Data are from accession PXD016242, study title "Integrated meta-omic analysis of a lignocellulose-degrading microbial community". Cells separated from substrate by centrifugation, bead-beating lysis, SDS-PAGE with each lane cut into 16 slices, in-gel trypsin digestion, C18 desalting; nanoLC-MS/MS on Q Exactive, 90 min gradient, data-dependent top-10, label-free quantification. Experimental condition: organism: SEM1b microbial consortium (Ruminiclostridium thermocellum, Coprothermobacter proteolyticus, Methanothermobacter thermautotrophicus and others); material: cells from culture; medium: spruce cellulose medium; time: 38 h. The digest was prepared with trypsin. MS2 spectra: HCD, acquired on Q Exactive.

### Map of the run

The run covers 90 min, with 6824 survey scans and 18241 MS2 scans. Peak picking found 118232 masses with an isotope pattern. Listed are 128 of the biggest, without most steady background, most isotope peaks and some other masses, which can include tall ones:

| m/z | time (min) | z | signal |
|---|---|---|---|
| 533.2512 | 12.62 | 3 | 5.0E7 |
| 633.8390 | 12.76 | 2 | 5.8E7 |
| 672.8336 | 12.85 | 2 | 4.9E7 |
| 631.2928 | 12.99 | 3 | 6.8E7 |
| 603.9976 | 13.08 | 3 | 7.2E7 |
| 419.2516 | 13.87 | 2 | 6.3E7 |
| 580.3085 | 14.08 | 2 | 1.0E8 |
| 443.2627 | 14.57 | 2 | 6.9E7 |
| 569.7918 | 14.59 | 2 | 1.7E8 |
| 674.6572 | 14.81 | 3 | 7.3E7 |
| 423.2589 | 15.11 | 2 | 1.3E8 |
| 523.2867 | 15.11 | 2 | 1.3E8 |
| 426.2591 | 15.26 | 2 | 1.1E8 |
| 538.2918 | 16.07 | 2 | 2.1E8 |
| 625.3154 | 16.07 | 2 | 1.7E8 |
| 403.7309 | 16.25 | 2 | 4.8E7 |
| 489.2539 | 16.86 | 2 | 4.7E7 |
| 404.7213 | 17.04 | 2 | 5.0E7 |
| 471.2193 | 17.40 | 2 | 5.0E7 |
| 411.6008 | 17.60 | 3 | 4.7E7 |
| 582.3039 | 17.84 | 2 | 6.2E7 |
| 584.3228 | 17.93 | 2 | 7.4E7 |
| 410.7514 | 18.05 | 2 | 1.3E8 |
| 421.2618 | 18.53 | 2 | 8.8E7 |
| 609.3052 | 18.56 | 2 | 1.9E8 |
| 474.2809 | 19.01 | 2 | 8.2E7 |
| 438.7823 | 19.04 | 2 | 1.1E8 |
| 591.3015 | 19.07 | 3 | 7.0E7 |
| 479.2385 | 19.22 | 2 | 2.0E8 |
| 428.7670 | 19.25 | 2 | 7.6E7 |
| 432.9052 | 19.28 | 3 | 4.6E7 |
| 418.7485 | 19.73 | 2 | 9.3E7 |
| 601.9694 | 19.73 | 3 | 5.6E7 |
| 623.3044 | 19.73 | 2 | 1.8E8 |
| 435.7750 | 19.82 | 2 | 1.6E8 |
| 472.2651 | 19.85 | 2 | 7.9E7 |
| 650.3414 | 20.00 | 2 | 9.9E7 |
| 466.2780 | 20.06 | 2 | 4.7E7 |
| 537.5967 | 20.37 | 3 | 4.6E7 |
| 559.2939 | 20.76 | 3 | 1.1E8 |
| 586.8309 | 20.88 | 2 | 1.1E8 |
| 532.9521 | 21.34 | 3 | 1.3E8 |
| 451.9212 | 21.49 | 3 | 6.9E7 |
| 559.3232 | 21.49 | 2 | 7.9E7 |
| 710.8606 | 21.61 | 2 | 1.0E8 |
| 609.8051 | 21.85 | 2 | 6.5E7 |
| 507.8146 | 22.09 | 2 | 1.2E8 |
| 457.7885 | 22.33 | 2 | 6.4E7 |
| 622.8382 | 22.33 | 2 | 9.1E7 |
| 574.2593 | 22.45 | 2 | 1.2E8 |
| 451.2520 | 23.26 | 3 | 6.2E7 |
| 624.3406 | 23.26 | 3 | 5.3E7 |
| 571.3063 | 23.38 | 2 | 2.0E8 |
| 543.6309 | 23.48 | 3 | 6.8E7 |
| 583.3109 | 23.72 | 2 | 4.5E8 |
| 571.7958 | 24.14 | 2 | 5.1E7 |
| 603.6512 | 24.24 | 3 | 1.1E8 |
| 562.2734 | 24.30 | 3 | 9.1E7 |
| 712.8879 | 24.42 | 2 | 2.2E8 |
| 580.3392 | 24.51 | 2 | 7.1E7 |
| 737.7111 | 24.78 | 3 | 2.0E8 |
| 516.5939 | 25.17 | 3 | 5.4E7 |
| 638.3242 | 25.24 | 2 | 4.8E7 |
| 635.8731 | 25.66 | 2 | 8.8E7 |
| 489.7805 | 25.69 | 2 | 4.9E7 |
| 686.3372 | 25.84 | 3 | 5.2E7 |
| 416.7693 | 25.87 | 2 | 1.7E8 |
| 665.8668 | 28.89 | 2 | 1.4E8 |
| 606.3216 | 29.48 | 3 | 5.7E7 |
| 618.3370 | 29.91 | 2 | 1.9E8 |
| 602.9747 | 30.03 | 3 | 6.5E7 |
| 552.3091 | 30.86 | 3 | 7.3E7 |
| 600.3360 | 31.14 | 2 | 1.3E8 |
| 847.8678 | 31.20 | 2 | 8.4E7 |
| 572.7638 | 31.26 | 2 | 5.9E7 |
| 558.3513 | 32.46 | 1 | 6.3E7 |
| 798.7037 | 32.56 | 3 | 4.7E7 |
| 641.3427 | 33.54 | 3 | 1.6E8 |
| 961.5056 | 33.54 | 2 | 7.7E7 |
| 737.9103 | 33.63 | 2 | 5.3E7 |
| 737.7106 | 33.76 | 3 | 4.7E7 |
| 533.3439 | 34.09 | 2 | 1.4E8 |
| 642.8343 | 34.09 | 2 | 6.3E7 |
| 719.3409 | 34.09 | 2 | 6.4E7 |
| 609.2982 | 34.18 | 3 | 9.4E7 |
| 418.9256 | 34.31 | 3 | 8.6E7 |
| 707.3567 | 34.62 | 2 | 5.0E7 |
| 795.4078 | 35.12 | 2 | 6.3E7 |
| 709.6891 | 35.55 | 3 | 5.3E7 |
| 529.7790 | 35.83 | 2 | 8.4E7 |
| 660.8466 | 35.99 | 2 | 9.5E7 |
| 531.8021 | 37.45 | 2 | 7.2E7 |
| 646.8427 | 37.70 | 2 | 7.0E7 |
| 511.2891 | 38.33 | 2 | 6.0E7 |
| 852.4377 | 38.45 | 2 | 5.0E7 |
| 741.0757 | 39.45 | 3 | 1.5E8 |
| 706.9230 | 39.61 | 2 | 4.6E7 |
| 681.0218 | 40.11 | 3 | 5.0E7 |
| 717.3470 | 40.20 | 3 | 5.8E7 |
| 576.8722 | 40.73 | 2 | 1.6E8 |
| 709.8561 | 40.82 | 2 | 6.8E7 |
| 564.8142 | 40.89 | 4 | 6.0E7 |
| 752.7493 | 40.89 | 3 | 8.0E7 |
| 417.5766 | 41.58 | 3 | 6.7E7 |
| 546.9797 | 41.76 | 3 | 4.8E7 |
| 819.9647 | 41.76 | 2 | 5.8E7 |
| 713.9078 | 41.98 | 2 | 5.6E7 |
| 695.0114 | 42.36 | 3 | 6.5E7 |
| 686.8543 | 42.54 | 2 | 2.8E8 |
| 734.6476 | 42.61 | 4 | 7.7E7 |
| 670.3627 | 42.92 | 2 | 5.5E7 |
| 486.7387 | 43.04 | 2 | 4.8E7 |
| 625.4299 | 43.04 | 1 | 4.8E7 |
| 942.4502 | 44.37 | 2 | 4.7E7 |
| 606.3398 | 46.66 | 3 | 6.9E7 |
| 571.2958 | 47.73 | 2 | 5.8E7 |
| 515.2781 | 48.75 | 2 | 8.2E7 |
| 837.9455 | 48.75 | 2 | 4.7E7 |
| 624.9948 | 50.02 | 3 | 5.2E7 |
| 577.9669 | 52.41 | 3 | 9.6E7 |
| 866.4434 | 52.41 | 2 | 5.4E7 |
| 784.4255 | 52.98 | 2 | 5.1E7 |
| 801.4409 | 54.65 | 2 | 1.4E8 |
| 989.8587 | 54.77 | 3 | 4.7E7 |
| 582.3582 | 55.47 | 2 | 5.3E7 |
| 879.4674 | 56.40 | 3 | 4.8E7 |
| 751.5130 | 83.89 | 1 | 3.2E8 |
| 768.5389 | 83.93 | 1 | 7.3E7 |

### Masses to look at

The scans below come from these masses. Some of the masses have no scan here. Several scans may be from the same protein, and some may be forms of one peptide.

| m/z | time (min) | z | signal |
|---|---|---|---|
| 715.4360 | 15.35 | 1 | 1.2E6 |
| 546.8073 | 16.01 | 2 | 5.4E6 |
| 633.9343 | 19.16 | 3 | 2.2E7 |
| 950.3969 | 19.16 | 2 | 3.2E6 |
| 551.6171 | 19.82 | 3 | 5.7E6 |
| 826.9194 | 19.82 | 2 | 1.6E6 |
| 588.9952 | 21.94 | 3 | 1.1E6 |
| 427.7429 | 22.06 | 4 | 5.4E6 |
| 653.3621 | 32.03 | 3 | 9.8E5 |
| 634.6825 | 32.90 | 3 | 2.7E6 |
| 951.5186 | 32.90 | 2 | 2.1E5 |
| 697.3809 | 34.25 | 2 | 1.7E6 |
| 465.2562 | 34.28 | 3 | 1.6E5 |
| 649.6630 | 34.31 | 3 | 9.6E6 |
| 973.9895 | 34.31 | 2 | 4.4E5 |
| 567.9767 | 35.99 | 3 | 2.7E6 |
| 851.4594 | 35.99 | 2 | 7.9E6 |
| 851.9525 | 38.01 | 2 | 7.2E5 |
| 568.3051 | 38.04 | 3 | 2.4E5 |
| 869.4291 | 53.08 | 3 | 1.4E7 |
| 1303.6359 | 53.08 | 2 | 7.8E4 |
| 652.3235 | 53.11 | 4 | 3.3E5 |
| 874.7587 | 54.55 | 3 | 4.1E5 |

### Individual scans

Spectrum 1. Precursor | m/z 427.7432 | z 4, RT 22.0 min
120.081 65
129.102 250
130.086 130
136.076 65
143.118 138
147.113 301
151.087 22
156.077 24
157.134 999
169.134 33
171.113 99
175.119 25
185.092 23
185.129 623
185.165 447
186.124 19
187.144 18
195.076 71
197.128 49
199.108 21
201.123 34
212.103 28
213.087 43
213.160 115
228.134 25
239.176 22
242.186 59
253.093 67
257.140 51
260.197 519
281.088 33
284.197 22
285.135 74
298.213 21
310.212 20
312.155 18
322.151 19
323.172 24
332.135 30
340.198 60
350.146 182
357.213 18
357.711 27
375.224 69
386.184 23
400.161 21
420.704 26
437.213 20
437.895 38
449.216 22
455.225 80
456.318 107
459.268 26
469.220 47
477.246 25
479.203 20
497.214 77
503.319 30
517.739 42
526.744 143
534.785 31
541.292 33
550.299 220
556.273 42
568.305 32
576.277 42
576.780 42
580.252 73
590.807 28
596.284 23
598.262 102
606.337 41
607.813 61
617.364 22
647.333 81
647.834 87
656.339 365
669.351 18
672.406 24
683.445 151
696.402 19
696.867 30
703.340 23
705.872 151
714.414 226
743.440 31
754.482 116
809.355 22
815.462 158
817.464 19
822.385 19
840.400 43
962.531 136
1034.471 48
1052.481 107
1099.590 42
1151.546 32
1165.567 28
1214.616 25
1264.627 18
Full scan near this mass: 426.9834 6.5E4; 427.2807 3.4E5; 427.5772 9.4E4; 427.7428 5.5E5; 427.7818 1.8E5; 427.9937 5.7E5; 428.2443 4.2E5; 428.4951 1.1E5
Marked peaks: 147.11 = y1, 260.20 = y2, 375.22 = y3, 503.32 = y4, 617.36 = y5, 714.41 = y6, 357.71 = y6^2+, 815.46 = y7, 962.53 = y8, 1099.59 = y9, 550.30 = y9^2+, 1214.62 = y10, 607.81 = y10^2+, 656.34 = y11^2+, 437.90 = y11^3+, 705.87 = y12^2+, 185.13 = b2, 298.21 = b3, 129.10 = y1-H2O, 130.09 = y1-NH3, 242.19 = y2-H2O, 357.21 = y3-H2O, 696.40 = y6-H2O, 541.29 = y9-H2O^2+, 647.33 = y11-H2O^2+, 696.87 = y12-H2O^2+, 157.13 = a2, 169.13 = int. VP-CO, 171.11 = int. TP-CO, 185.09 = int. PD-CO, 185.17 = int. IV-CO, 197.13 = int. VP, 199.11 = int. TP, 212.10 = int. PN, 213.09 = int. PD, 213.16 = int. IV, 253.09 = int. DH, 257.14 = int. HF-CO, 284.20 = int. AIV, 285.14 = int. HF, 310.21 = int. IVP, 312.16 = int. VPD, 340.20 = int. PNK, 350.15 = int. PDH, 386.18 = int. HFT, 400.16 = int. DHF, 449.22 = int. VPDH, 455.23 = int. PNKD, 497.21 = int. PDHF, 568.31 = int. PNKDI, 598.26 = int. PDHFT, 120.08 = imm(F), 647.83 = y11-H2O^2+ M+1
First choice: IAIVPDHFTPNKDIK
Assignment confidence: 50%
Also possible: IALVPDHFTPNKDIK - 50%
From: 3-isopropylmalate dehydratase large subunit (leuC, A3DHI4, Acetivibrio thermocellus)

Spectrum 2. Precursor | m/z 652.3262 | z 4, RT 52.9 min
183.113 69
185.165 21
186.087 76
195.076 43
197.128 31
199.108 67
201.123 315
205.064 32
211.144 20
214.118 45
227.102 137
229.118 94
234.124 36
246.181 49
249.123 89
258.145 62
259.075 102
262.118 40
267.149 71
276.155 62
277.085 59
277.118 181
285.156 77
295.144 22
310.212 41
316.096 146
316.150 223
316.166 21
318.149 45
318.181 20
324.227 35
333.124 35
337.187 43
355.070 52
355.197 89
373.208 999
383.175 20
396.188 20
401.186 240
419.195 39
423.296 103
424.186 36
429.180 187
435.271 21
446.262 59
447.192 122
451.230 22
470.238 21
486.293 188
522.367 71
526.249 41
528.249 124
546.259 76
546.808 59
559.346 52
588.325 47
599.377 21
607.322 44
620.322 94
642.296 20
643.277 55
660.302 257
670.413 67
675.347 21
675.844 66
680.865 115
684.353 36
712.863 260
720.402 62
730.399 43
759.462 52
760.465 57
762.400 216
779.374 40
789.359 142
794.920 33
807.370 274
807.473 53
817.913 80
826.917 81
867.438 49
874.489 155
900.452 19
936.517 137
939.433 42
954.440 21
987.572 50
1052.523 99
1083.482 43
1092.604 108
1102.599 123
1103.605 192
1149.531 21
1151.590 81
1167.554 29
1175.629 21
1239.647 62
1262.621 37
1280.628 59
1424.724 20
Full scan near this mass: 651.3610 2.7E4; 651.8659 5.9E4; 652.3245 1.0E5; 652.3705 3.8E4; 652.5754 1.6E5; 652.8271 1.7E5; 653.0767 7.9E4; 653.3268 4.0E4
Marked peaks: 276.16 = y2, 373.21 = y3, 486.29 = y4, 599.38 = y5, 670.41 = y6, 807.47 = y7, 936.52 = y8, 1092.60 = y10, 546.81 = y10^2+, 1239.65 = y11, 620.32 = y11^2+, 684.35 = y12^2+, 1424.72 = y13, 712.86 = y13^2+, 762.40 = y14^2+, 826.92 = y15^2+, 900.45 = y16^2+, 277.09 = b2, 447.19 = b4, 546.26 = b5, 660.30 = b6, 807.37 = b7, 954.44 = b8, 1083.48 = b9, 258.15 = y2-H2O, 355.20 = y3-H2O, 588.33 = y11-CH4SO^2+, 675.35 = y12-H2O^2+, 675.84 = y12-NH3^2+, 680.87 = y13-CH4SO^2+, 730.40 = y14-CH4SO^2+, 794.92 = y15-CH4SO^2+, 817.91 = y15-H2O^2+, 259.08 = b2-H2O, 316.10 = b3-H2O, 429.18 = b4-H2O, 528.25 = b5-H2O, 642.30 = b6-H2O, 643.28 = b6-NH3, 789.36 = b7-H2O, 419.20 = a4, 779.37 = a7, 186.09 = int. GQ, 199.11 = int. PE-CO, 205.06 = int. M(ox)G, 211.14 = int. LP, 214.12 = int. VN, 227.10 = int. PE, 229.12 = int. EV, 234.12 = int. NF-CO, 249.12 = int. FE-CO, 262.12 = int. NF, 267.15 = int. FF-CO, 277.12 = int. FE, 285.16 = int. VGQ, 295.14 = int. FF, 318.15 = int. M(ox)GI, 324.23 = int. LLP, 333.12 = int. GQM(ox), 424.19 = int. FFE, 435.27 = int. HALL, 451.23 = int. EHAL
First choice: EM(ox)GIVNFFEVGQM(ox)GVEHALLPEK
Assignment confidence: 99%
From: 3-isopropylmalate dehydratase large subunit (leuC, A3DHI4, Acetivibrio thermocellus)
Another precursor seems to contribute: SLDLDSIIAEVK (2+), giving 201.12 = b2, 246.18 = y2, 316.15 = b3, 446.26 = y4, 559.35 = y5, 759.46 = y7, 874.49 = y8, 987.57 = y9, 1102.60 = y10

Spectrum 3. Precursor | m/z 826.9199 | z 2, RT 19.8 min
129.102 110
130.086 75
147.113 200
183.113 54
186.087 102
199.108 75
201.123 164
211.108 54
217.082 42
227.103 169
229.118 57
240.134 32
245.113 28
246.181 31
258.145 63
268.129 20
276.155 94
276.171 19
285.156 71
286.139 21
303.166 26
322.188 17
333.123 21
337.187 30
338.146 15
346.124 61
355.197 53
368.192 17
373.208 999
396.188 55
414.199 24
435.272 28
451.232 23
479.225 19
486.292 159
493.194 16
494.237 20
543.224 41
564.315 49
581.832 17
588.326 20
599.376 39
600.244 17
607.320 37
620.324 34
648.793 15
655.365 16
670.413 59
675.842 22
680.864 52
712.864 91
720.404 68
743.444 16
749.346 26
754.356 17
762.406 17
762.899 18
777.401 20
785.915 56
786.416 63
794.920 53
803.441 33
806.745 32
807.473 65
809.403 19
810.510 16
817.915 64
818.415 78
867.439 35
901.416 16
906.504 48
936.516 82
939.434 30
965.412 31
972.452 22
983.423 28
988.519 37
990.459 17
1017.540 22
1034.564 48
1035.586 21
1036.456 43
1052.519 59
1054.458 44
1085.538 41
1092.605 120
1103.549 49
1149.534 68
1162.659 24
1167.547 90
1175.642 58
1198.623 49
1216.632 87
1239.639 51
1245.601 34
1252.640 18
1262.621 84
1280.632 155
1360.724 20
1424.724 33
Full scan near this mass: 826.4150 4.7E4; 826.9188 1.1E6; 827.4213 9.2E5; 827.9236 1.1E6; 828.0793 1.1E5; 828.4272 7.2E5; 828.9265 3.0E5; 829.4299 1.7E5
Against scan 2, the neutral mass is about 953.45 Da lighter. Recurring here: scan 2's y6, y7, y8, y10, y11, y11^2+, y13 and y13^2+.
Marked peaks: 147.11 = y1, 276.16 = y2, 373.21 = y3, 486.29 = y4, 599.38 = y5, 670.41 = y6, 807.47 = y7, 936.52 = y8, 1035.59 = y9, 1092.61 = y10, 1239.64 = y11, 620.32 = y11^2+, 1424.72 = y13, 712.86 = y13^2+, 229.12 = b2, 286.14 = b3, 414.20 = b4, 983.42 = b9, 1054.46 = b10, 1167.55 = b11, 1280.63 = b12, 129.10 = y1-H2O, 130.09 = y1-NH3, 355.20 = y3-H2O, 1175.64 = y11-CH4SO, 588.33 = y11-CH4SO^2+, 675.84 = y12-NH3^2+, 1360.72 = y13-CH4SO, 680.86 = y13-CH4SO^2+, 211.11 = b2-H2O, 268.13 = b3-H2O, 396.19 = b4-H2O, 543.22 = b5-H2O, 600.24 = b6-H2O, 965.41 = b9-H2O, 990.46 = b10-CH4SO, 1036.46 = b10-H2O, 1103.55 = b11-CH4SO, 1149.53 = b11-H2O, 1216.63 = b12-CH4SO, 1262.62 = b12-H2O, 201.12 = a2, 258.15 = a3, 1252.64 = a12, 794.92 = parent-CH4SO^2+, 817.92 = parent-H2O^2+, 186.09 = int. GQ, 199.11 = int. PE-CO, 227.10 = int. PE, 285.16 = int. VGQ, 322.19 = int. HAL, 333.12 = int. GQM(ox), 338.15 = int. EHA, 435.27 = int. HALL, 451.23 = int. EHAL, 818.42 = parent-H2O^2+ M+1
First choice: EVGQM(ox)GVEHALLPEK
Assignment confidence: 99%
From: 3-isopropylmalate dehydratase large subunit (leuC, A3DHI4, Acetivibrio thermocellus)

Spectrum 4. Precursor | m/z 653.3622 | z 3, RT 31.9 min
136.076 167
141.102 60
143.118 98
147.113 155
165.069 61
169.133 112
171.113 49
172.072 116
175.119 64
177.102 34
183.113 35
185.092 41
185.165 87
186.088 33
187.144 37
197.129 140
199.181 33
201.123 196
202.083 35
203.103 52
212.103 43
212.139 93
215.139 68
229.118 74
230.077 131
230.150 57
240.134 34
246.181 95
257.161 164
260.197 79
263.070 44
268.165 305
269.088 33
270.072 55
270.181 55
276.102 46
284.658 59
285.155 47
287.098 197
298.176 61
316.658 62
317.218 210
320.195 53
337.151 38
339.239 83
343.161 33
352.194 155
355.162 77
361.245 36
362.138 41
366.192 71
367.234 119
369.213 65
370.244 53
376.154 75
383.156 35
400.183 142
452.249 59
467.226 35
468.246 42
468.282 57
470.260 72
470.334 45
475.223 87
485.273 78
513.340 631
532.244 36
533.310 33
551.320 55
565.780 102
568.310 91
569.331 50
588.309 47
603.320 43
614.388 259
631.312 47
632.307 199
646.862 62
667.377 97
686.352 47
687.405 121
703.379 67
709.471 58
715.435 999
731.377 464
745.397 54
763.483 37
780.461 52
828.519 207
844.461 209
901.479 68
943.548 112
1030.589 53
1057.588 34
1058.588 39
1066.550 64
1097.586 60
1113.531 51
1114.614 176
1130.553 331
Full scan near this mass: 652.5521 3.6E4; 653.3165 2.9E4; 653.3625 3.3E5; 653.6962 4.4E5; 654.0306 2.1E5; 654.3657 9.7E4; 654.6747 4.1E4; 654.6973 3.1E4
Marked peaks: 147.11 = y1, 246.18 = y2, 317.22 = y3, 513.34 = y5, 614.39 = y6, 715.44 = y7, 828.52 = y8, 943.55 = y9, 1057.59 = y10, 1114.61 = y11, 257.16 = b2, 370.24 = b3, 485.27 = b4, 632.31 = b5, 316.66 = b5^2+, 731.38 = b6, 366.19 = b6^2+, 844.46 = b7, 901.48 = b8, 1130.55 = b10, 565.78 = b10^2+, 1097.59 = y11-NH3, 240.13 = b2-NH3, 468.25 = b4-NH3, 568.31 = b5-CH4SO, 667.38 = b6-CH4SO, 780.46 = b7-CH4SO, 1066.55 = b10-CH4SO, 1113.53 = b10-NH3, 703.38 = a6, 143.12 = int. LG-CO, 169.13 = int. PV-CO, 171.11 = int. LG, 172.07 = int. GN, 185.09 = int. TT-H2O, 187.14 = int. IT-CO, 197.13 = int. PV, 201.12 = int. LD-CO, 202.08 = int. ND-CO, 203.10 = int. TT, 215.14 = int. IT, 229.12 = int. LD, 230.08 = int. ND, 263.07 = int. DM(ox), 268.17 = int. PVA, 270.18 = int. VLG, 285.16 = int. LGN, 287.10 = int. GND, 298.18 = int. TPV, 343.16 = int. NDI, 362.14 = int. DM(ox)V, 367.23 = int. PVAV, 369.21 = int. TPVA, 376.15 = int. LDM(ox), 400.18 = int. LGND, 475.22 = int. LDM(ox)V, 1058.59 = y10 M+1
First choice: (cam)-AKLDM(ox)VLGNDITTPVAVK
Assignment confidence: 55%
Also possible: AK(cam)LDM(ox)VLGNDITTPVAVK - 20%; anything else - 25%
From: 3-isopropylmalate dehydratase large subunit (leuC, A3DHI4, Acetivibrio thermocellus), if the peptide is right

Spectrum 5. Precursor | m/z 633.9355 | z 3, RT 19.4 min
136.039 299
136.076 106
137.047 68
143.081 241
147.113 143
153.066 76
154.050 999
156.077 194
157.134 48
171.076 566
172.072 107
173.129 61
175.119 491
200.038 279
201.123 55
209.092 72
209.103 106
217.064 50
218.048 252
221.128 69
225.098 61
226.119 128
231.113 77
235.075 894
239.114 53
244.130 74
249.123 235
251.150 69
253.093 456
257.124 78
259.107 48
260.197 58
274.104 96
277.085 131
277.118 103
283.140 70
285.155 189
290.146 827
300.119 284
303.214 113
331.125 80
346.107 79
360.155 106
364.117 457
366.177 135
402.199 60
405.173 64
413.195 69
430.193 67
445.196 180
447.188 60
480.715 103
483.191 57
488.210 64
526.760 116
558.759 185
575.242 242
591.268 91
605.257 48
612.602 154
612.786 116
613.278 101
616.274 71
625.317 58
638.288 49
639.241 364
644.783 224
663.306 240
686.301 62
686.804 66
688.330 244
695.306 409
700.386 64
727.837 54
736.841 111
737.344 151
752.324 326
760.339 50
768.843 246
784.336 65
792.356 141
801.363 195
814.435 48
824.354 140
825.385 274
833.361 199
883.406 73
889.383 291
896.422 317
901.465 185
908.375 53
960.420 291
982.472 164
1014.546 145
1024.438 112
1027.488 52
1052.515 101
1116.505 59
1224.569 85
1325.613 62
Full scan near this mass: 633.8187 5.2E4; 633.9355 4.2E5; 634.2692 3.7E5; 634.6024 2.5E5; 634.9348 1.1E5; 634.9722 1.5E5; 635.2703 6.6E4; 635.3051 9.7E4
Marked peaks: 175.12 = y1, 290.15 = y2, 405.17 = y3, 639.24 = y5, 752.32 = y6, 889.38 = y7, 445.20 = y7^2+, 960.42 = y8, 480.72 = y8^2+, 1116.51 = y10, 558.76 = y10^2+, 616.27 = y11^2+, 644.78 = y12^2+, 695.31 = y13^2+, 768.84 = y14^2+, 833.36 = y15^2+, 235.08 = b2, 364.12 = b3, 488.21 = y4-CH4SO, 575.24 = y5-CH4SO, 688.33 = y6-CH4SO, 825.39 = y7-CH4SO, 413.20 = y7-CH4SO^2+, 896.42 = y8-CH4SO, 1052.52 = y10-CH4SO, 526.76 = y10-CH4SO^2+, 612.79 = y12-CH4SO^2+, 1325.61 = y13-CH4SO, 663.31 = y13-CH4SO^2+, 686.30 = y13-H2O^2+, 736.84 = y14-CH4SO^2+, 801.36 = y15-CH4SO^2+, 824.35 = y15-H2O^2+, 171.08 = b2-CH4SO, 217.06 = b2-H2O, 300.12 = b3-CH4SO, 346.11 = b3-H2O, 447.19 = b4-CH4SO, 605.26 = b6-CH4SO, 612.60 = parent-CH4SO^3+, 274.10 = int. TGD, 331.13 = int. TGDG, 686.80 = y13-H2O^2+ M+1, 737.34 = y14-CH4SO^2+ M+1
First choice: SM(ox)EFTGDGVAHLSM(ox)DDR
Assignment confidence: 99%
From: 3-isopropylmalate dehydratase large subunit (leuC, A3DHI4, Acetivibrio thermocellus)

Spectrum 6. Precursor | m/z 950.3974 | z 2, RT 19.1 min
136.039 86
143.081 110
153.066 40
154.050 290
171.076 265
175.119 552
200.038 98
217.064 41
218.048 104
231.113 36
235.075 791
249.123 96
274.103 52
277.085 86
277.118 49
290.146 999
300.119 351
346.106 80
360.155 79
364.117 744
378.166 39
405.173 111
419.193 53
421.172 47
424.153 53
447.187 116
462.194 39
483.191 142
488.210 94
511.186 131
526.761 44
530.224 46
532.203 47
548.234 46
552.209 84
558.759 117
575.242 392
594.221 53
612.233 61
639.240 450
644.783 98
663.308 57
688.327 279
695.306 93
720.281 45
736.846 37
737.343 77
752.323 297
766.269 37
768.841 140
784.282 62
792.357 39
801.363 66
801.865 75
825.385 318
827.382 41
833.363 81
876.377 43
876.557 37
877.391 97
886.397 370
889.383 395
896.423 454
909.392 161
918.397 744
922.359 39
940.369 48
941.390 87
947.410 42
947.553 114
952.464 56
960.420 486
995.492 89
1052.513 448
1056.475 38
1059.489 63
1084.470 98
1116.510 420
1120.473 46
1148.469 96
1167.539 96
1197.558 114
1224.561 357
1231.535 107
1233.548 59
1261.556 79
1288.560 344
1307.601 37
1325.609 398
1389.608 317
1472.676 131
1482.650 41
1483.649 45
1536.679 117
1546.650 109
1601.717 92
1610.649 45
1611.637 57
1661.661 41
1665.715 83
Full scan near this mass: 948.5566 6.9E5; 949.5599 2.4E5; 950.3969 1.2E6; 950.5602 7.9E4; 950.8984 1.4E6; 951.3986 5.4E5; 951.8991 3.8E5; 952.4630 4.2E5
Same neutral mass as scan 5, at another charge and at about the same time. The peaks in common include that scan's y7, y8, y10, y10^2+, y12^2+, y13^2+, y14^2+ and y15^2+.
Marked peaks: 175.12 = y1, 290.15 = y2, 405.17 = y3, 552.21 = y4, 639.24 = y5, 752.32 = y6, 889.38 = y7, 960.42 = y8, 1059.49 = y9, 1116.51 = y10, 558.76 = y10^2+, 1231.54 = y11, 1288.56 = y12, 644.78 = y12^2+, 1389.61 = y13, 695.31 = y13^2+, 1536.68 = y14, 768.84 = y14^2+, 1665.72 = y15, 833.36 = y15^2+, 235.08 = b2, 364.12 = b3, 511.19 = b4, 612.23 = b5, 784.28 = b7, 940.37 = b9, 1148.47 = b11, 1261.56 = b12, 1610.65 = b15, 488.21 = y4-CH4SO, 575.24 = y5-CH4SO, 688.33 = y6-CH4SO, 825.39 = y7-CH4SO, 896.42 = y8-CH4SO, 995.49 = y9-CH4SO, 1052.51 = y10-CH4SO, 526.76 = y10-CH4SO^2+, 1167.54 = y11-CH4SO, 1224.56 = y12-CH4SO, 1325.61 = y13-CH4SO, 663.31 = y13-CH4SO^2+, 1472.68 = y14-CH4SO, 736.85 = y14-CH4SO^2+, 1601.72 = y15-CH4SO, 801.36 = y15-CH4SO^2+, 171.08 = b2-CH4SO, 217.06 = b2-H2O, 300.12 = b3-CH4SO, 346.11 = b3-H2O, 447.19 = b4-CH4SO, 548.23 = b5-CH4SO, 594.22 = b5-H2O, 720.28 = b7-CH4SO, 766.27 = b7-H2O, 876.38 = b9-CH4SO, 922.36 = b9-H2O, 947.41 = b10-CH4SO, 1084.47 = b11-CH4SO, 1197.56 = b12-CH4SO, 1546.65 = b15-CH4SO, 483.19 = a4, 1120.47 = a11, 918.40 = parent-CH4SO^2+, 941.39 = parent-H2O^2+, 231.11 = int. FT-H2O, 249.12 = int. FT, 274.10 = int. TGD, 277.09 = int. M(ox)E, 277.12 = int. EF, 360.16 = int. EFT-H2O, 378.17 = int. EFT, 421.17 = int. FTGD, 424.15 = int. M(ox)EF, 801.87 = y15-CH4SO^2+ M+1
First choice: SM(ox)EFTGDGVAHLSM(ox)DDR
Assignment confidence: 99%
From: 3-isopropylmalate dehydratase large subunit (leuC, A3DHI4, Acetivibrio thermocellus)

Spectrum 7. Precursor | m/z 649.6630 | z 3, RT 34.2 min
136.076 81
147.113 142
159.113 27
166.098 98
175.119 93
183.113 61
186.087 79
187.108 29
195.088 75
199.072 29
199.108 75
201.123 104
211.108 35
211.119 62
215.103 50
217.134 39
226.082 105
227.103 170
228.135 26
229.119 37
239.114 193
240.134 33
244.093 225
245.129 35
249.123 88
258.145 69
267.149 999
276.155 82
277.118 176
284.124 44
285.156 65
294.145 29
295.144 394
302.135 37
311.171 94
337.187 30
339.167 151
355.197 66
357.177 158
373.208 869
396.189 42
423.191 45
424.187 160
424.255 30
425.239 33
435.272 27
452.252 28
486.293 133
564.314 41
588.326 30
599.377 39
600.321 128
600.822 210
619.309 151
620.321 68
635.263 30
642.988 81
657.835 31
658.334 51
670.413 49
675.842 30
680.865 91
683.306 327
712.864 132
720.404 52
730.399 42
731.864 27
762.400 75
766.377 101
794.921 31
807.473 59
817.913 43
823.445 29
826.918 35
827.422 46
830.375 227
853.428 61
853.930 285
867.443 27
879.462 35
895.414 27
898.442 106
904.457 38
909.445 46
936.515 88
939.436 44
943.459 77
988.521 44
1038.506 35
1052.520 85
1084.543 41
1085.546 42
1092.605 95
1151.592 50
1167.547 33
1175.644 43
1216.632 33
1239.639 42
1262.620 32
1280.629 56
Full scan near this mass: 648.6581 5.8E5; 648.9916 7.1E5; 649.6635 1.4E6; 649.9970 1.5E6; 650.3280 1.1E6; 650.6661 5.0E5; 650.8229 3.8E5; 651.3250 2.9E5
Against scan 3, this peptide measures about 294.14 Da heavier. The peaks in common include that scan's y5, y6, y7, y8, y10, y11, y11^2+ and y13^2+.
Marked peaks: 147.11 = y1, 276.16 = y2, 373.21 = y3, 187.11 = y3^2+, 486.29 = y4, 599.38 = y5, 670.41 = y6, 807.47 = y7, 936.52 = y8, 1092.61 = y10, 1239.64 = y11, 620.32 = y11^2+, 712.86 = y13^2+, 762.40 = y14^2+, 826.92 = y15^2+, 295.14 = b2, 424.19 = b3, 258.15 = y2-H2O, 355.20 = y3-H2O, 1175.64 = y11-CH4SO, 588.33 = y11-CH4SO^2+, 675.84 = y12-NH3^2+, 680.87 = y13-CH4SO^2+, 730.40 = y14-CH4SO^2+, 794.92 = y15-CH4SO^2+, 817.91 = y15-H2O^2+, 267.15 = a2, 396.19 = a3, 285.16 = int. VGQ, 435.27 = int. HALL, 827.42 = y15^2+ M+1
First choice: FFEVGQM(ox)GVEHALLPEK
Assignment confidence: 99%
From: 3-isopropylmalate dehydratase large subunit (leuC, A3DHI4, Acetivibrio thermocellus)

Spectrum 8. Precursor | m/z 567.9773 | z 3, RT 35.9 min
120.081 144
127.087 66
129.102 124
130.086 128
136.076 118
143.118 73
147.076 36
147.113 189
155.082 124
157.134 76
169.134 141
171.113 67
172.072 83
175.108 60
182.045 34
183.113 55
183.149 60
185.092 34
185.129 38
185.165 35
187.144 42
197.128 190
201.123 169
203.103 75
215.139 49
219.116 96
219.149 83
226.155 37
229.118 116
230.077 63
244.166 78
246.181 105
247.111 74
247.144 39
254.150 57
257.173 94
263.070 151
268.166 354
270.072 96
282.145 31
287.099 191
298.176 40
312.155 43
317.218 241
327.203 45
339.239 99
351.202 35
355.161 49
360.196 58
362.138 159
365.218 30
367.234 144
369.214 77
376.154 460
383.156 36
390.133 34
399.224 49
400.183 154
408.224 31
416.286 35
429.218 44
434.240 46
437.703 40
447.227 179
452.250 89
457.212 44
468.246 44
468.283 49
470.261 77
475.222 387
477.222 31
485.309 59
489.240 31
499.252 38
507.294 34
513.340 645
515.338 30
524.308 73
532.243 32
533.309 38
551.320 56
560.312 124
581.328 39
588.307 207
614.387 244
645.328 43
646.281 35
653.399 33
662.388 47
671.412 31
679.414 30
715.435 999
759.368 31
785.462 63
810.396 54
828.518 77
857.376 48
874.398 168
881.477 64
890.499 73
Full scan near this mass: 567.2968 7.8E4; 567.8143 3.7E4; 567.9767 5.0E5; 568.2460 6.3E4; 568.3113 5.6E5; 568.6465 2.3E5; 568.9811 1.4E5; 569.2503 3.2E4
Marked peaks: 147.11 = y1, 246.18 = y2, 317.22 = y3, 416.29 = y4, 513.34 = y5, 257.17 = y5^2+, 614.39 = y6, 715.44 = y7, 828.52 = y8, 229.12 = b2, 376.15 = b3, 475.22 = b4, 588.31 = b5, 645.33 = b6, 759.37 = b7, 874.40 = b8, 129.10 = y1-H2O, 130.09 = y1-NH3, 312.16 = b3-CH4SO, 457.21 = b4-H2O, 524.31 = b5-CH4SO, 581.33 = b6-CH4SO, 810.40 = b8-CH4SO, 857.38 = b8-NH3, 201.12 = a2, 447.23 = a4, 560.31 = a5, 143.12 = int. LG-CO, 169.13 = int. PV-CO, 171.11 = int. LG, 172.07 = int. GN, 175.11 = int. TT-CO, 185.09 = int. TT-H2O, 187.14 = int. IT-CO, 197.13 = int. PV, 203.10 = int. TT, 215.14 = int. IT, 219.12 = int. M(ox)V-CO, 230.08 = int. ND, 247.11 = int. M(ox)V, 263.07 = int. DM(ox), 268.17 = int. PVA, 287.10 = int. GND, 298.18 = int. TPV, 360.20 = int. M(ox)VL, 362.14 = int. DM(ox)V, 367.23 = int. PVAV, 369.21 = int. TPVA, 399.22 = int. TTPV, 400.18 = int. LGND
First choice: LDM(ox)VLGNDITTPVAVK
Assignment confidence: 99%
From: 3-isopropylmalate dehydratase large subunit (leuC, A3DHI4, Acetivibrio thermocellus)

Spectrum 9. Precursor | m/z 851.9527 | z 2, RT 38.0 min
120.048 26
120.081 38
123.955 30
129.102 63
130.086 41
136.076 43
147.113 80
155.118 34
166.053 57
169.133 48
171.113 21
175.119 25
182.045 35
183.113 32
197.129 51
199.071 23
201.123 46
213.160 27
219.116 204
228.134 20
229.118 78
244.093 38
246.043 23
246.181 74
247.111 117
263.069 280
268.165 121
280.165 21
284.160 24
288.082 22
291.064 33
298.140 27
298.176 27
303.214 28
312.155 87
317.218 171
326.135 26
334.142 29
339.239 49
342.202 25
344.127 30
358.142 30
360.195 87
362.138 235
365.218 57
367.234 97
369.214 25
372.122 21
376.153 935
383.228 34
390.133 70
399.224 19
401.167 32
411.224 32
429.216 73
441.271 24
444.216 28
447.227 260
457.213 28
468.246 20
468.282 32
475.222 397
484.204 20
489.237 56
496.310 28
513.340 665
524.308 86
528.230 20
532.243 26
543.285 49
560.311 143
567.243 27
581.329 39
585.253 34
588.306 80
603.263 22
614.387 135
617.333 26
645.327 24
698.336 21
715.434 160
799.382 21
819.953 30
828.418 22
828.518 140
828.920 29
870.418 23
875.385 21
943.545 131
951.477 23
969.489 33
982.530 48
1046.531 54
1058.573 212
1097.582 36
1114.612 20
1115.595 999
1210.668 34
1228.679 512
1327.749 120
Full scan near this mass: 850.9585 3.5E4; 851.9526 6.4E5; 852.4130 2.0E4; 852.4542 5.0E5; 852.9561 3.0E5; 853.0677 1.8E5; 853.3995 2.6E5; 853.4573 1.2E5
Relative to scan 8, this peptide measures about 0.98 Da heavier. The peaks in common include scan 8's b6, y1, y2, y3, y5, y6, y7 and y8. Moved by the same mass: that scan's b8 to 875.39.
Marked peaks: 147.11 = y1, 246.18 = y2, 317.22 = y3, 513.34 = y5, 614.39 = y6, 715.43 = y7, 828.52 = y8, 943.55 = y9, 1058.57 = y10, 1115.60 = y11, 1228.68 = y12, 1327.75 = y13, 229.12 = b2, 376.15 = b3, 475.22 = b4, 588.31 = b5, 645.33 = b6, 875.39 = b8, 129.10 = y1-H2O, 130.09 = y1-NH3, 496.31 = y5-NH3, 1097.58 = y11-H2O, 1210.67 = y12-H2O, 312.16 = b3-CH4SO, 358.14 = b3-H2O, 411.22 = b4-CH4SO, 457.21 = b4-H2O, 524.31 = b5-CH4SO, 581.33 = b6-CH4SO, 201.12 = a2, 447.23 = a4, 560.31 = a5, 617.33 = a6, 819.95 = parent-CH4SO^2+, 169.13 = int. PV-CO, 171.11 = int. LG, 197.13 = int. PV, 213.16 = int. VL, 219.12 = int. M(ox)V-CO, 247.11 = int. M(ox)V, 263.07 = int. DM(ox), 268.17 = int. PVA, 280.17 = int. TPV-H2O, 288.08 = int. GN(deam)D, 298.18 = int. TPV, 360.20 = int. M(ox)VL, 362.14 = int. DM(ox)V, 367.23 = int. PVAV, 369.21 = int. TPVA, 399.22 = int. TTPV, 401.17 = int. LGN(deam)D
First choice: LDM(ox)VLGN(deam)DITTPVAVK
Assignment confidence: 99%
From: 3-isopropylmalate dehydratase large subunit (leuC, A3DHI4, Acetivibrio thermocellus)

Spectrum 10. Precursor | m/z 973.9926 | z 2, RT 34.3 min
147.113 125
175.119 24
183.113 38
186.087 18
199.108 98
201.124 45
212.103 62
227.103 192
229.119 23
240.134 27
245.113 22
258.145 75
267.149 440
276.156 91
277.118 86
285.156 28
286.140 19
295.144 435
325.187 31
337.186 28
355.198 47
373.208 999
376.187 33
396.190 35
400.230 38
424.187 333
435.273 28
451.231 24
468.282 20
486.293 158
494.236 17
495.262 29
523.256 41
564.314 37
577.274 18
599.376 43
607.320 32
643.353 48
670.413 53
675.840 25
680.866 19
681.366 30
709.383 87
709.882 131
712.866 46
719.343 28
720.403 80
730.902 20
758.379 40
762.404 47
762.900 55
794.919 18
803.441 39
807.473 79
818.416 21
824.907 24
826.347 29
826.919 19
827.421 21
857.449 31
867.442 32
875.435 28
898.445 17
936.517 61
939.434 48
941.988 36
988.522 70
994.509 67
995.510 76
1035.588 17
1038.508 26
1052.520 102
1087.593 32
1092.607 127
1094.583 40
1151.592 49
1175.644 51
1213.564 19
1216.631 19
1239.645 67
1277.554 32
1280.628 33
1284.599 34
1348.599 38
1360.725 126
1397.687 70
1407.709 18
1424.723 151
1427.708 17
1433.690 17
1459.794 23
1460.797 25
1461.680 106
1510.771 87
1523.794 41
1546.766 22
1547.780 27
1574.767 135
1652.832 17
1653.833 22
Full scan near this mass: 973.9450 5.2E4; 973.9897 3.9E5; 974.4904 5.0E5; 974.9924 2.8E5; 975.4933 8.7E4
Same neutral mass as scan 7, in a different charge state and at about the same time. Recurring here: that scan's y6, y7, y8, y10, y11, y13^2+, y14^2+ and y15^2+.
Marked peaks: 147.11 = y1, 276.16 = y2, 373.21 = y3, 486.29 = y4, 599.38 = y5, 670.41 = y6, 807.47 = y7, 936.52 = y8, 1035.59 = y9, 1092.61 = y10, 1239.65 = y11, 1424.72 = y13, 712.87 = y13^2+, 1523.79 = y14, 762.40 = y14^2+, 1652.83 = y15, 826.92 = y15^2+, 295.14 = b2, 424.19 = b3, 523.26 = b4, 1277.55 = b11, 1348.60 = b12, 1461.68 = b13, 1574.77 = b14, 258.15 = y2-H2O, 355.20 = y3-H2O, 468.28 = y4-H2O, 1175.64 = y11-CH4SO, 675.84 = y12-NH3^2+, 1360.73 = y13-CH4SO, 680.87 = y13-CH4SO^2+, 1459.79 = y14-CH4SO, 794.92 = y15-CH4SO^2+, 1213.56 = b11-CH4SO, 1284.60 = b12-CH4SO, 1397.69 = b13-CH4SO, 1510.77 = b14-CH4SO, 267.15 = a2, 396.19 = a3, 495.26 = a4, 1433.69 = a13, 1546.77 = a14, 941.99 = parent-CH4SO^2+, 186.09 = int. GQ, 199.11 = int. PE-CO, 201.12 = int. EV-CO, 227.10 = int. PE, 229.12 = int. EV, 277.12 = int. FE, 285.16 = int. VGQ, 286.14 = int. EVG, 376.19 = int. FEV, 435.27 = int. HALL, 451.23 = int. EHAL, 681.37 = y13-CH4SO^2+ M+1, 762.90 = y14^2+ M+1, 827.42 = y15^2+ M+1, 1460.80 = y14-CH4SO M+1, 1547.78 = a14 M+1, 1653.83 = y15 M+1
First choice: FFEVGQM(ox)GVEHALLPEK
Assignment confidence: 99%
From: 3-isopropylmalate dehydratase large subunit (leuC, A3DHI4, Acetivibrio thermocellus)

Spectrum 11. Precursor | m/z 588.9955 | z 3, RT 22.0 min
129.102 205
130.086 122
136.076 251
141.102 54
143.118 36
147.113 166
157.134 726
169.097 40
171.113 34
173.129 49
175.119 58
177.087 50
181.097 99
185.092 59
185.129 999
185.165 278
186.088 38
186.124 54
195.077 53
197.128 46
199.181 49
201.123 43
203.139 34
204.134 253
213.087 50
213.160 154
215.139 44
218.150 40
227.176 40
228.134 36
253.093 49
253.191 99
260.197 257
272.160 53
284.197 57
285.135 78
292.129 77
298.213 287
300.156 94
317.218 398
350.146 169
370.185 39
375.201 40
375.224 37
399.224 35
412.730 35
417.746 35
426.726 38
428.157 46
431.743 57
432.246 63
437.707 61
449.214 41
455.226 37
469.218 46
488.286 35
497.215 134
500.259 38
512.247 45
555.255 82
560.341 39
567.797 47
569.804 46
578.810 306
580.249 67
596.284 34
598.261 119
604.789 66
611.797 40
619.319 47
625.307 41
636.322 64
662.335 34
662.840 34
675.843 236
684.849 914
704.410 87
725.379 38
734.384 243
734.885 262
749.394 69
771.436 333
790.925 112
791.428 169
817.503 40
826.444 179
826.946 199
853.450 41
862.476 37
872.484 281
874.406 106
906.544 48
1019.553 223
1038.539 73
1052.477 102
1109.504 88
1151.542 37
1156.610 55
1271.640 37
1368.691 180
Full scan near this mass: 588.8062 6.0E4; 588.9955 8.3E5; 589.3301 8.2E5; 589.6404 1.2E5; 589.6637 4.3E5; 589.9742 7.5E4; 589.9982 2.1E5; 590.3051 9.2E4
Marked peaks: 147.11 = y1, 260.20 = y2, 375.22 = y3, 560.34 = y4, 771.44 = y6, 872.48 = y7, 1019.55 = y8, 1156.61 = y9, 578.81 = y9^2+, 1271.64 = y10, 636.32 = y10^2+, 1368.69 = y11, 684.85 = y11^2+, 734.38 = y12^2+, 790.93 = y13^2+, 826.44 = y14^2+, 185.13 = b2, 298.21 = b3, 129.10 = y1-H2O, 130.09 = y1-NH3, 272.16 = y4-NH3^2+, 569.80 = y9-H2O^2+, 675.84 = y11-H2O^2+, 725.38 = y12-H2O^2+, 157.13 = a2, 185.09 = int. PD-CO, 185.17 = int. IV-CO, 197.13 = int. VP, 213.09 = int. PD, 213.16 = int. IV, 253.09 = int. DH, 284.20 = int. AIV, 285.14 = int. HF, 350.15 = int. PDH, 449.21 = int. VPDH, 497.22 = int. PDHF, 512.25 = int. PNK(cam)D, 598.26 = int. PDHFT, 734.89 = y12^2+ M+1, 791.43 = y13^2+ M+1, 826.95 = y14^2+ M+1
First choice: IAIVPDHFTPNK(cam)DIK
Assignment confidence: 45%
Also possible: IAIVPDHFTPNKD(cam)IK - 15%; IALVPDHFTPNKD(cam)IK - 15%; anything else - 25%
From: 3-isopropylmalate dehydratase large subunit (leuC, A3DHI4, Acetivibrio thermocellus), if the peptide is right

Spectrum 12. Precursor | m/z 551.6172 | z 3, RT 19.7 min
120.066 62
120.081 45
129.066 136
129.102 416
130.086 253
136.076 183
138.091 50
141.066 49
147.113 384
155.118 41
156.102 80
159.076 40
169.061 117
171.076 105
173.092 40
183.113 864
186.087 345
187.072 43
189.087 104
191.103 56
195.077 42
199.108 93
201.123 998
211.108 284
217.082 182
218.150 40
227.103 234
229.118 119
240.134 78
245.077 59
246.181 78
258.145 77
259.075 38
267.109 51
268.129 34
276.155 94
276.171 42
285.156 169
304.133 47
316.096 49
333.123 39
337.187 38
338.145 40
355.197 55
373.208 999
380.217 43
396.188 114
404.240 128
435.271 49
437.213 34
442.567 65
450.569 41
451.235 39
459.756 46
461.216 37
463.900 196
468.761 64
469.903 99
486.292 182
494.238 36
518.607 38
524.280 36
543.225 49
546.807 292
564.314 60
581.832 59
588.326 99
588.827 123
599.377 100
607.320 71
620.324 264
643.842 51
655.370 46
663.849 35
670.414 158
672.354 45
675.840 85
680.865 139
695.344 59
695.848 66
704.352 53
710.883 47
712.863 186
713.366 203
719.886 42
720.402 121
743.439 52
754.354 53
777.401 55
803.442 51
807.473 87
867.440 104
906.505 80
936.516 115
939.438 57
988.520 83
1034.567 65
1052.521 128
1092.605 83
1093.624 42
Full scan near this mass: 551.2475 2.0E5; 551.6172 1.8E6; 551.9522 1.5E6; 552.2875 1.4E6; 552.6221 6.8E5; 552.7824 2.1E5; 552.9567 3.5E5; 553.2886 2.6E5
The same neutral mass as scan 3, at another charge and at about the same time. The peaks in common include scan 3's y4, y5, y6, y7, y8, y10, y11^2+ and y13^2+.
Marked peaks: 147.11 = y1, 276.16 = y2, 373.21 = y3, 486.29 = y4, 599.38 = y5, 670.41 = y6, 807.47 = y7, 404.24 = y7^2+, 936.52 = y8, 468.76 = y8^2+, 1092.61 = y10, 546.81 = y10^2+, 620.32 = y11^2+, 712.86 = y13^2+, 229.12 = b2, 129.10 = y1-H2O, 130.09 = y1-NH3, 355.20 = y3-H2O, 459.76 = y8-H2O^2+, 588.33 = y11-CH4SO^2+, 675.84 = y12-NH3^2+, 680.87 = y13-CH4SO^2+, 704.35 = y13-NH3^2+, 211.11 = b2-H2O, 268.13 = b3-H2O, 396.19 = b4-H2O, 543.23 = b5-H2O, 201.12 = a2, 258.15 = a3, 186.09 = int. GQ, 199.11 = int. PE-CO, 227.10 = int. PE, 267.11 = int. EH, 285.16 = int. VGQ, 304.13 = int. M(ox)GV, 333.12 = int. GQM(ox), 338.15 = int. EHA, 435.27 = int. HALL, 437.21 = int. VEHA, 588.83 = y11-CH4SO^2+ M+1, 713.37 = y13^2+ M+1
First choice: EVGQM(ox)GVEHALLPEK
Assignment confidence: 99%
From: 3-isopropylmalate dehydratase large subunit (leuC, A3DHI4, Acetivibrio thermocellus)

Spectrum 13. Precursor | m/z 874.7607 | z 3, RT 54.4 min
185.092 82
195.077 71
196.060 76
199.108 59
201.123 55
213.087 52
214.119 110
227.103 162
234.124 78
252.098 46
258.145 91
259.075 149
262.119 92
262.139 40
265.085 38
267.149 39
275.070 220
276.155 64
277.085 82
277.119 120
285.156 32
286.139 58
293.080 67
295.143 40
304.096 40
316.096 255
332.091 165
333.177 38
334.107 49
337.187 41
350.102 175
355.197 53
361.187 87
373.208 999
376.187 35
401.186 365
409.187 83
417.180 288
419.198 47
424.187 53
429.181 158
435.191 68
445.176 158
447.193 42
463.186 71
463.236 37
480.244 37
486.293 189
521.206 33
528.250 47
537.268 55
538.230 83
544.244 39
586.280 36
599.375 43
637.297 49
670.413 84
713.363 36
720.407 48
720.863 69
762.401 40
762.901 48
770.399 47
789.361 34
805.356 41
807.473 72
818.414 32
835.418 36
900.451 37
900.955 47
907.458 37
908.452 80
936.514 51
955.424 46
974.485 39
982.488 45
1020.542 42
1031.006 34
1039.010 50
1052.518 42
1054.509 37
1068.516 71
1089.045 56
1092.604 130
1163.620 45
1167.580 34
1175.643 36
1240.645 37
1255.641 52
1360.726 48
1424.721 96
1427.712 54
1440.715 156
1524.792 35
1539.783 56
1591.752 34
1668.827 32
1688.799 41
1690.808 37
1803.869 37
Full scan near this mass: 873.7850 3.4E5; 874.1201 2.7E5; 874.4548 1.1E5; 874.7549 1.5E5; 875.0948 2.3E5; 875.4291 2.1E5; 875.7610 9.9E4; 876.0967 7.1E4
Compared with scan 2, this peptide measures about 15.98 Da heavier. Shared peaks include scan 2's y2, y3, y4, y5, y6, y7, y8 and y10. Shifted by that mass, divided by the ion's charge: that scan's y11 to 1255.64, y13 to 1440.72, y13^2+ to 720.86, y14^2+ to 770.40, y16^2+ to 908.45.
Marked peaks: 276.16 = y2, 373.21 = y3, 486.29 = y4, 599.38 = y5, 670.41 = y6, 807.47 = y7, 936.51 = y8, 1092.60 = y10, 1255.64 = y11, 1440.72 = y13, 720.86 = y13^2+, 1539.78 = y14, 770.40 = y14^2+, 1668.83 = y15, 908.45 = y16^2+, 1039.01 = y18^2+, 277.09 = b2, 334.11 = b3, 447.19 = b4, 258.15 = y2-H2O, 355.20 = y3-H2O, 213.09 = b2-CH4SO, 259.08 = b2-H2O, 316.10 = b3-H2O, 429.18 = b4-H2O, 528.25 = b5-H2O, 789.36 = b7-H2O, 419.20 = a4, 285.16 = int. VGQ, 286.14 = int. EVG, 361.19 = int. VNF, 376.19 = int. FEV, 409.19 = int. NFF, 424.19 = int. FFE, 538.23 = int. NFFE
First choice: EM(ox)GIVNFFEVGQM(diox)GVEHALLPEK
Assignment confidence: 90%
From: 3-isopropylmalate dehydratase large subunit (leuC, A3DHI4, Acetivibrio thermocellus)

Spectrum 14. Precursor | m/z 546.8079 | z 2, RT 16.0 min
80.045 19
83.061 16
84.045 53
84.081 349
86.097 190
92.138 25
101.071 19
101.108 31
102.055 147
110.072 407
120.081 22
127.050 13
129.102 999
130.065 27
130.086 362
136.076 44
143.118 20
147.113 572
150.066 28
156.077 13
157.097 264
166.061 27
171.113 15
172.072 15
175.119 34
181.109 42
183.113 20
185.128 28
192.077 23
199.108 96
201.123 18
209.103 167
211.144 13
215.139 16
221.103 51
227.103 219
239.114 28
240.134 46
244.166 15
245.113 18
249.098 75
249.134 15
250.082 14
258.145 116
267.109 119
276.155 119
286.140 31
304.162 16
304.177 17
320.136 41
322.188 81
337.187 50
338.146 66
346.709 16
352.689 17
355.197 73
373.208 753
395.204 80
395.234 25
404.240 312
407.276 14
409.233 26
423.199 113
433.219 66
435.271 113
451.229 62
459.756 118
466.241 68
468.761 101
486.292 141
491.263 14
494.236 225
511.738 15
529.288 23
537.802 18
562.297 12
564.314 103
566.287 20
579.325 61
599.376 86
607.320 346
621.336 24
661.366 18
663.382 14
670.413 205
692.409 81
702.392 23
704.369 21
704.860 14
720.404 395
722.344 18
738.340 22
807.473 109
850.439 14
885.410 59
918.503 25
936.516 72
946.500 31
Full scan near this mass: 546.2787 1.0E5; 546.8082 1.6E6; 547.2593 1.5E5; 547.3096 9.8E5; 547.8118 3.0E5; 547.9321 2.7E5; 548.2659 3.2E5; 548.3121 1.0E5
Relative to scan 3, this peptide measures about 560.22 Da lighter. Recurring here: scan 3's y1, y2, y3, y4, y5, y6, y7 and y8. Moved by the same mass: scan 3's b9 to 423.20 (b4 here), b10 to 494.24 (b5 here), b11 to 607.32 (b6 here), b12 to 720.40 (b7 here).
Marked peaks: 147.11 = y1, 276.16 = y2, 373.21 = y3, 486.29 = y4, 599.38 = y5, 670.41 = y6, 807.47 = y7, 404.24 = y7^2+, 936.52 = y8, 468.76 = y8^2+, 157.10 = b2, 286.14 = b3, 423.20 = b4, 494.24 = b5, 607.32 = b6, 304.16 = b6^2+, 720.40 = b7, 409.23 = b8^2+, 946.50 = b9, 130.09 = y1-NH3, 355.20 = y3-H2O, 395.23 = y7-H2O^2+, 918.50 = y8-H2O, 459.76 = y8-H2O^2+, 702.39 = b7-H2O, 129.10 = a2, 258.15 = a3, 395.20 = a4, 466.24 = a5, 579.33 = a6, 692.41 = a7, 537.80 = parent-H2O^2+, 181.11 = int. HA-CO, 185.13 = int. AL, 199.11 = int. PE-CO, 209.10 = int. HA, 211.14 = int. LP, 227.10 = int. PE, 239.11 = int. EH-CO, 249.10 = int. EH-H2O, 267.11 = int. EH, 320.14 = int. EHA-H2O, 322.19 = int. HAL, 338.15 = int. EHA, 435.27 = int. HALL, 451.23 = int. EHAL, 84.05 = imm(E-H2O), 84.08 = imm(K-NH3), 86.10 = imm(L/I), 101.11 = imm(K), 102.06 = imm(E), 110.07 = imm(H)
First choice: GVEHALLPEK
Assignment confidence: 99%
From: 3-isopropylmalate dehydratase large subunit (leuC, A3DHI4, Acetivibrio thermocellus)

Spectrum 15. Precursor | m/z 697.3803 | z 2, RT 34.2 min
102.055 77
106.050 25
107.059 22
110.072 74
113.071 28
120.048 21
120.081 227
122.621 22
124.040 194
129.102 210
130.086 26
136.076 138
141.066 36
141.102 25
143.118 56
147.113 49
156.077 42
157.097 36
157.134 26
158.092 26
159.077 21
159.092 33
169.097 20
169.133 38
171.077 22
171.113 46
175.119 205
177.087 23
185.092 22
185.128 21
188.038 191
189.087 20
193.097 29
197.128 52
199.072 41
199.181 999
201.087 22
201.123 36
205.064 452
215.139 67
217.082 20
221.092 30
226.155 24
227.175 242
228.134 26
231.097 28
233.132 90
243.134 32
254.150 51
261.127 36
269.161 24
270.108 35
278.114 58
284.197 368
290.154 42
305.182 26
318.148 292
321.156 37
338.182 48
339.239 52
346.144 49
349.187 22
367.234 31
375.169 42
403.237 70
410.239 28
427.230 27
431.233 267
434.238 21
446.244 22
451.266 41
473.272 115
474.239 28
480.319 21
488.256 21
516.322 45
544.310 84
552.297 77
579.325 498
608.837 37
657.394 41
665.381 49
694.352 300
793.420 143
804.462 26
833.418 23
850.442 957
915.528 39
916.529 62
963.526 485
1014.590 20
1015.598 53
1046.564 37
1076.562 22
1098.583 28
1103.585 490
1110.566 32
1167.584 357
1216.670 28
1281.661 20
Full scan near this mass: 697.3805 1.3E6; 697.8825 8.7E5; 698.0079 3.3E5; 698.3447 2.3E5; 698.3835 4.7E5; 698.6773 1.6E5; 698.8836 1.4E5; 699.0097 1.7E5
Marked peaks: 175.12 = y1, 338.18 = y2, 451.27 = y3, 579.33 = y5, 694.35 = y6, 793.42 = y7, 850.44 = y8, 963.53 = y9, 1110.57 = y10, 1167.58 = y11, 227.18 = b2, 284.20 = b3, 431.23 = b4, 158.09 = y1-NH3, 321.16 = y2-NH3, 434.24 = y3-NH3, 833.42 = y8-NH3, 1046.56 = y10-CH4SO, 1103.59 = y11-CH4SO, 1216.67 = y12-CH4SO, 367.23 = b4-CH4SO, 480.32 = b5-CH4SO, 199.18 = a2, 403.24 = a4, 665.38 = parent-CH4SO^2+, 129.10 = int. GV-CO, 143.12 = int. IG-CO, 157.10 = int. GV, 157.13 = int. AL-CO, 171.11 = int. IG, 185.13 = int. AL, 205.06 = int. GM(ox), 233.13 = int. M(ox)I-CO, 261.13 = int. M(ox)I, 318.15 = int. IGM(ox), 375.17 = int. GM(ox)IG, 136.08 = imm(Y)
First choice: IIGM(ox)IGVDGALYR
Assignment confidence: 99%
From: 3-isopropylmalate dehydratase large subunit (leuC, A3DHI4, Acetivibrio thermocellus)

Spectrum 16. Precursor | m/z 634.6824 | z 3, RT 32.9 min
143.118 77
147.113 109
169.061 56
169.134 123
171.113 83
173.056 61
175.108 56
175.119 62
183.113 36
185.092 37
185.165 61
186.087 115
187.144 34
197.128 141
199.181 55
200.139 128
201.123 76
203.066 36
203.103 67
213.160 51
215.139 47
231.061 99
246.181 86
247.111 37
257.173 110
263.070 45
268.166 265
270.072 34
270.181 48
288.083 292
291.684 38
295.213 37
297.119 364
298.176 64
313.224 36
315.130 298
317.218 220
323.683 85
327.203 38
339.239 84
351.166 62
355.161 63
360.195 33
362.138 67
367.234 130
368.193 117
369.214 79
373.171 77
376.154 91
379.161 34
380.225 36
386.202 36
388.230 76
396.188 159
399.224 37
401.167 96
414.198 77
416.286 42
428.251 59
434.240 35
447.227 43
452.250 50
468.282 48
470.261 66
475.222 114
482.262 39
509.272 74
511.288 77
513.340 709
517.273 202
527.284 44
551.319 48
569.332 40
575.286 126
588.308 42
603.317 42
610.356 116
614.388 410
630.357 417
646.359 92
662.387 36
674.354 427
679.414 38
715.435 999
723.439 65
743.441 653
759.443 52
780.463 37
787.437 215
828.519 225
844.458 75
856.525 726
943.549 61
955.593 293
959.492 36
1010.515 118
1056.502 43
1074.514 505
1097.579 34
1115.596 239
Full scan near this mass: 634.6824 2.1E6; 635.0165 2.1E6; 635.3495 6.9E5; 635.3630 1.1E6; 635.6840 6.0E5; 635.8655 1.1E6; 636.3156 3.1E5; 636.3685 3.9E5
Against scan 9, the neutral mass is about 199.13 Da heavier. Recurring here: scan 9's y2, y3, y5, y6, y7, y8, y9 and y11. Moved by the same mass: that scan's b2 to 428.25 (b4 here), b3 to 575.29 (b5 here), b4 to 674.35 (b6 here), b5 to 787.44 (b7 here), b6 to 844.46 (b8 here).
Marked peaks: 147.11 = y1, 246.18 = y2, 317.22 = y3, 416.29 = y4, 513.34 = y5, 257.17 = y5^2+, 614.39 = y6, 715.44 = y7, 828.52 = y8, 943.55 = y9, 1115.60 = y11, 200.14 = b2, 313.22 = b3, 428.25 = b4, 575.29 = b5, 674.35 = b6, 787.44 = b7, 844.46 = b8, 959.49 = b9, 1074.51 = b10, 1097.58 = y11-H2O, 183.11 = b2-NH3, 295.21 = b3-H2O, 511.29 = b5-CH4SO, 610.36 = b6-CH4SO, 723.44 = b7-CH4SO, 780.46 = b8-CH4SO, 1010.52 = b10-CH4SO, 1056.50 = b10-H2O, 646.36 = a6, 759.44 = a7, 268.17 = int. PVA, 270.18 = int. VLG, 288.08 = int. GN(deam)D, 298.18 = int. TPV, 360.20 = int. M(ox)VL, 362.14 = int. DM(ox)V, 367.23 = int. PVAV, 369.21 = int. TPVA, 376.15 = int. LDM(ox), 399.22 = int. TTPV, 401.17 = int. LGN(deam)D, 475.22 = int. LDM(ox)V
First choice: AKLDM(ox)VLGN(deam)DITTPVAVK
Assignment confidence: 99%
From: 3-isopropylmalate dehydratase large subunit (leuC, A3DHI4, Acetivibrio thermocellus)

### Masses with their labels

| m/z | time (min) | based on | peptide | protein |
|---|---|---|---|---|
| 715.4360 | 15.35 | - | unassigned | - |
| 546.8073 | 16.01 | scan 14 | GVEHALLPEK | leuC |
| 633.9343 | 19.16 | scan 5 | SM(ox)EFTGDGVAHLSM(ox)DDR | leuC |
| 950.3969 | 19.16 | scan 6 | SM(ox)EFTGDGVAHLSM(ox)DDR | leuC |
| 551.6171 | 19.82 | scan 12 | EVGQM(ox)GVEHALLPEK | leuC |
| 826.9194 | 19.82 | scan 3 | EVGQM(ox)GVEHALLPEK | leuC |
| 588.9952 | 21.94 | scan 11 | IAIVPDHFTPNK(cam)DIK (only a guess) | leuC, if the peptide is right |
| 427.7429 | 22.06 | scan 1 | IAIVPDHFTPNKDIK (I or L uncertain) | leuC |
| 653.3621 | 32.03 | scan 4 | (cam)-AKLDM(ox)VLGNDITTPVAVK (uncertain) | leuC, if the peptide is right |
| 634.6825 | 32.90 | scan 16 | AKLDM(ox)VLGN(deam)DITTPVAVK | leuC |
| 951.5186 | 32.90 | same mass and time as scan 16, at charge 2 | AKLDM(ox)VLGN(deam)DITTPVAVK | leuC |
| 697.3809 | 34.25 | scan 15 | IIGM(ox)IGVDGALYR | leuC |
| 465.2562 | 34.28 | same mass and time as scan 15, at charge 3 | IIGM(ox)IGVDGALYR | leuC |
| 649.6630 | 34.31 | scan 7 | FFEVGQM(ox)GVEHALLPEK | leuC |
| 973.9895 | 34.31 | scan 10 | FFEVGQM(ox)GVEHALLPEK | leuC |
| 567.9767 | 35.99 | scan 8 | LDM(ox)VLGNDITTPVAVK | leuC |
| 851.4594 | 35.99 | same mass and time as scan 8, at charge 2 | LDM(ox)VLGNDITTPVAVK | leuC |
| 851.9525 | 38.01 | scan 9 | LDM(ox)VLGN(deam)DITTPVAVK | leuC |
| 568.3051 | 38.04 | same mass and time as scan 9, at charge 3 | LDM(ox)VLGN(deam)DITTPVAVK | leuC |
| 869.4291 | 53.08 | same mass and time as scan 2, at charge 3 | EM(ox)GIVNFFEVGQM(ox)GVEHALLPEK | leuC |
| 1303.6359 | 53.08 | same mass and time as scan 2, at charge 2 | EM(ox)GIVNFFEVGQM(ox)GVEHALLPEK | leuC |
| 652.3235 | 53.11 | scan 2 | EM(ox)GIVNFFEVGQM(ox)GVEHALLPEK | leuC |
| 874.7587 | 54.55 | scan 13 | EM(ox)GIVNFFEVGQM(diox)GVEHALLPEK | leuC |

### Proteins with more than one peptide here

- Scans 1, 2, 3, 5, 6, 7, 8, 9, 10, 12, 13, 14, 15 and 16: 9 peptides of 3-isopropylmalate dehydratase large subunit (leuC, A3DHI4, Acetivibrio thermocellus). These scans cover residues 27-44, 60-74, 88-110 and 182-211 of its 419 residues. Scans 4 and 11 may belong here too.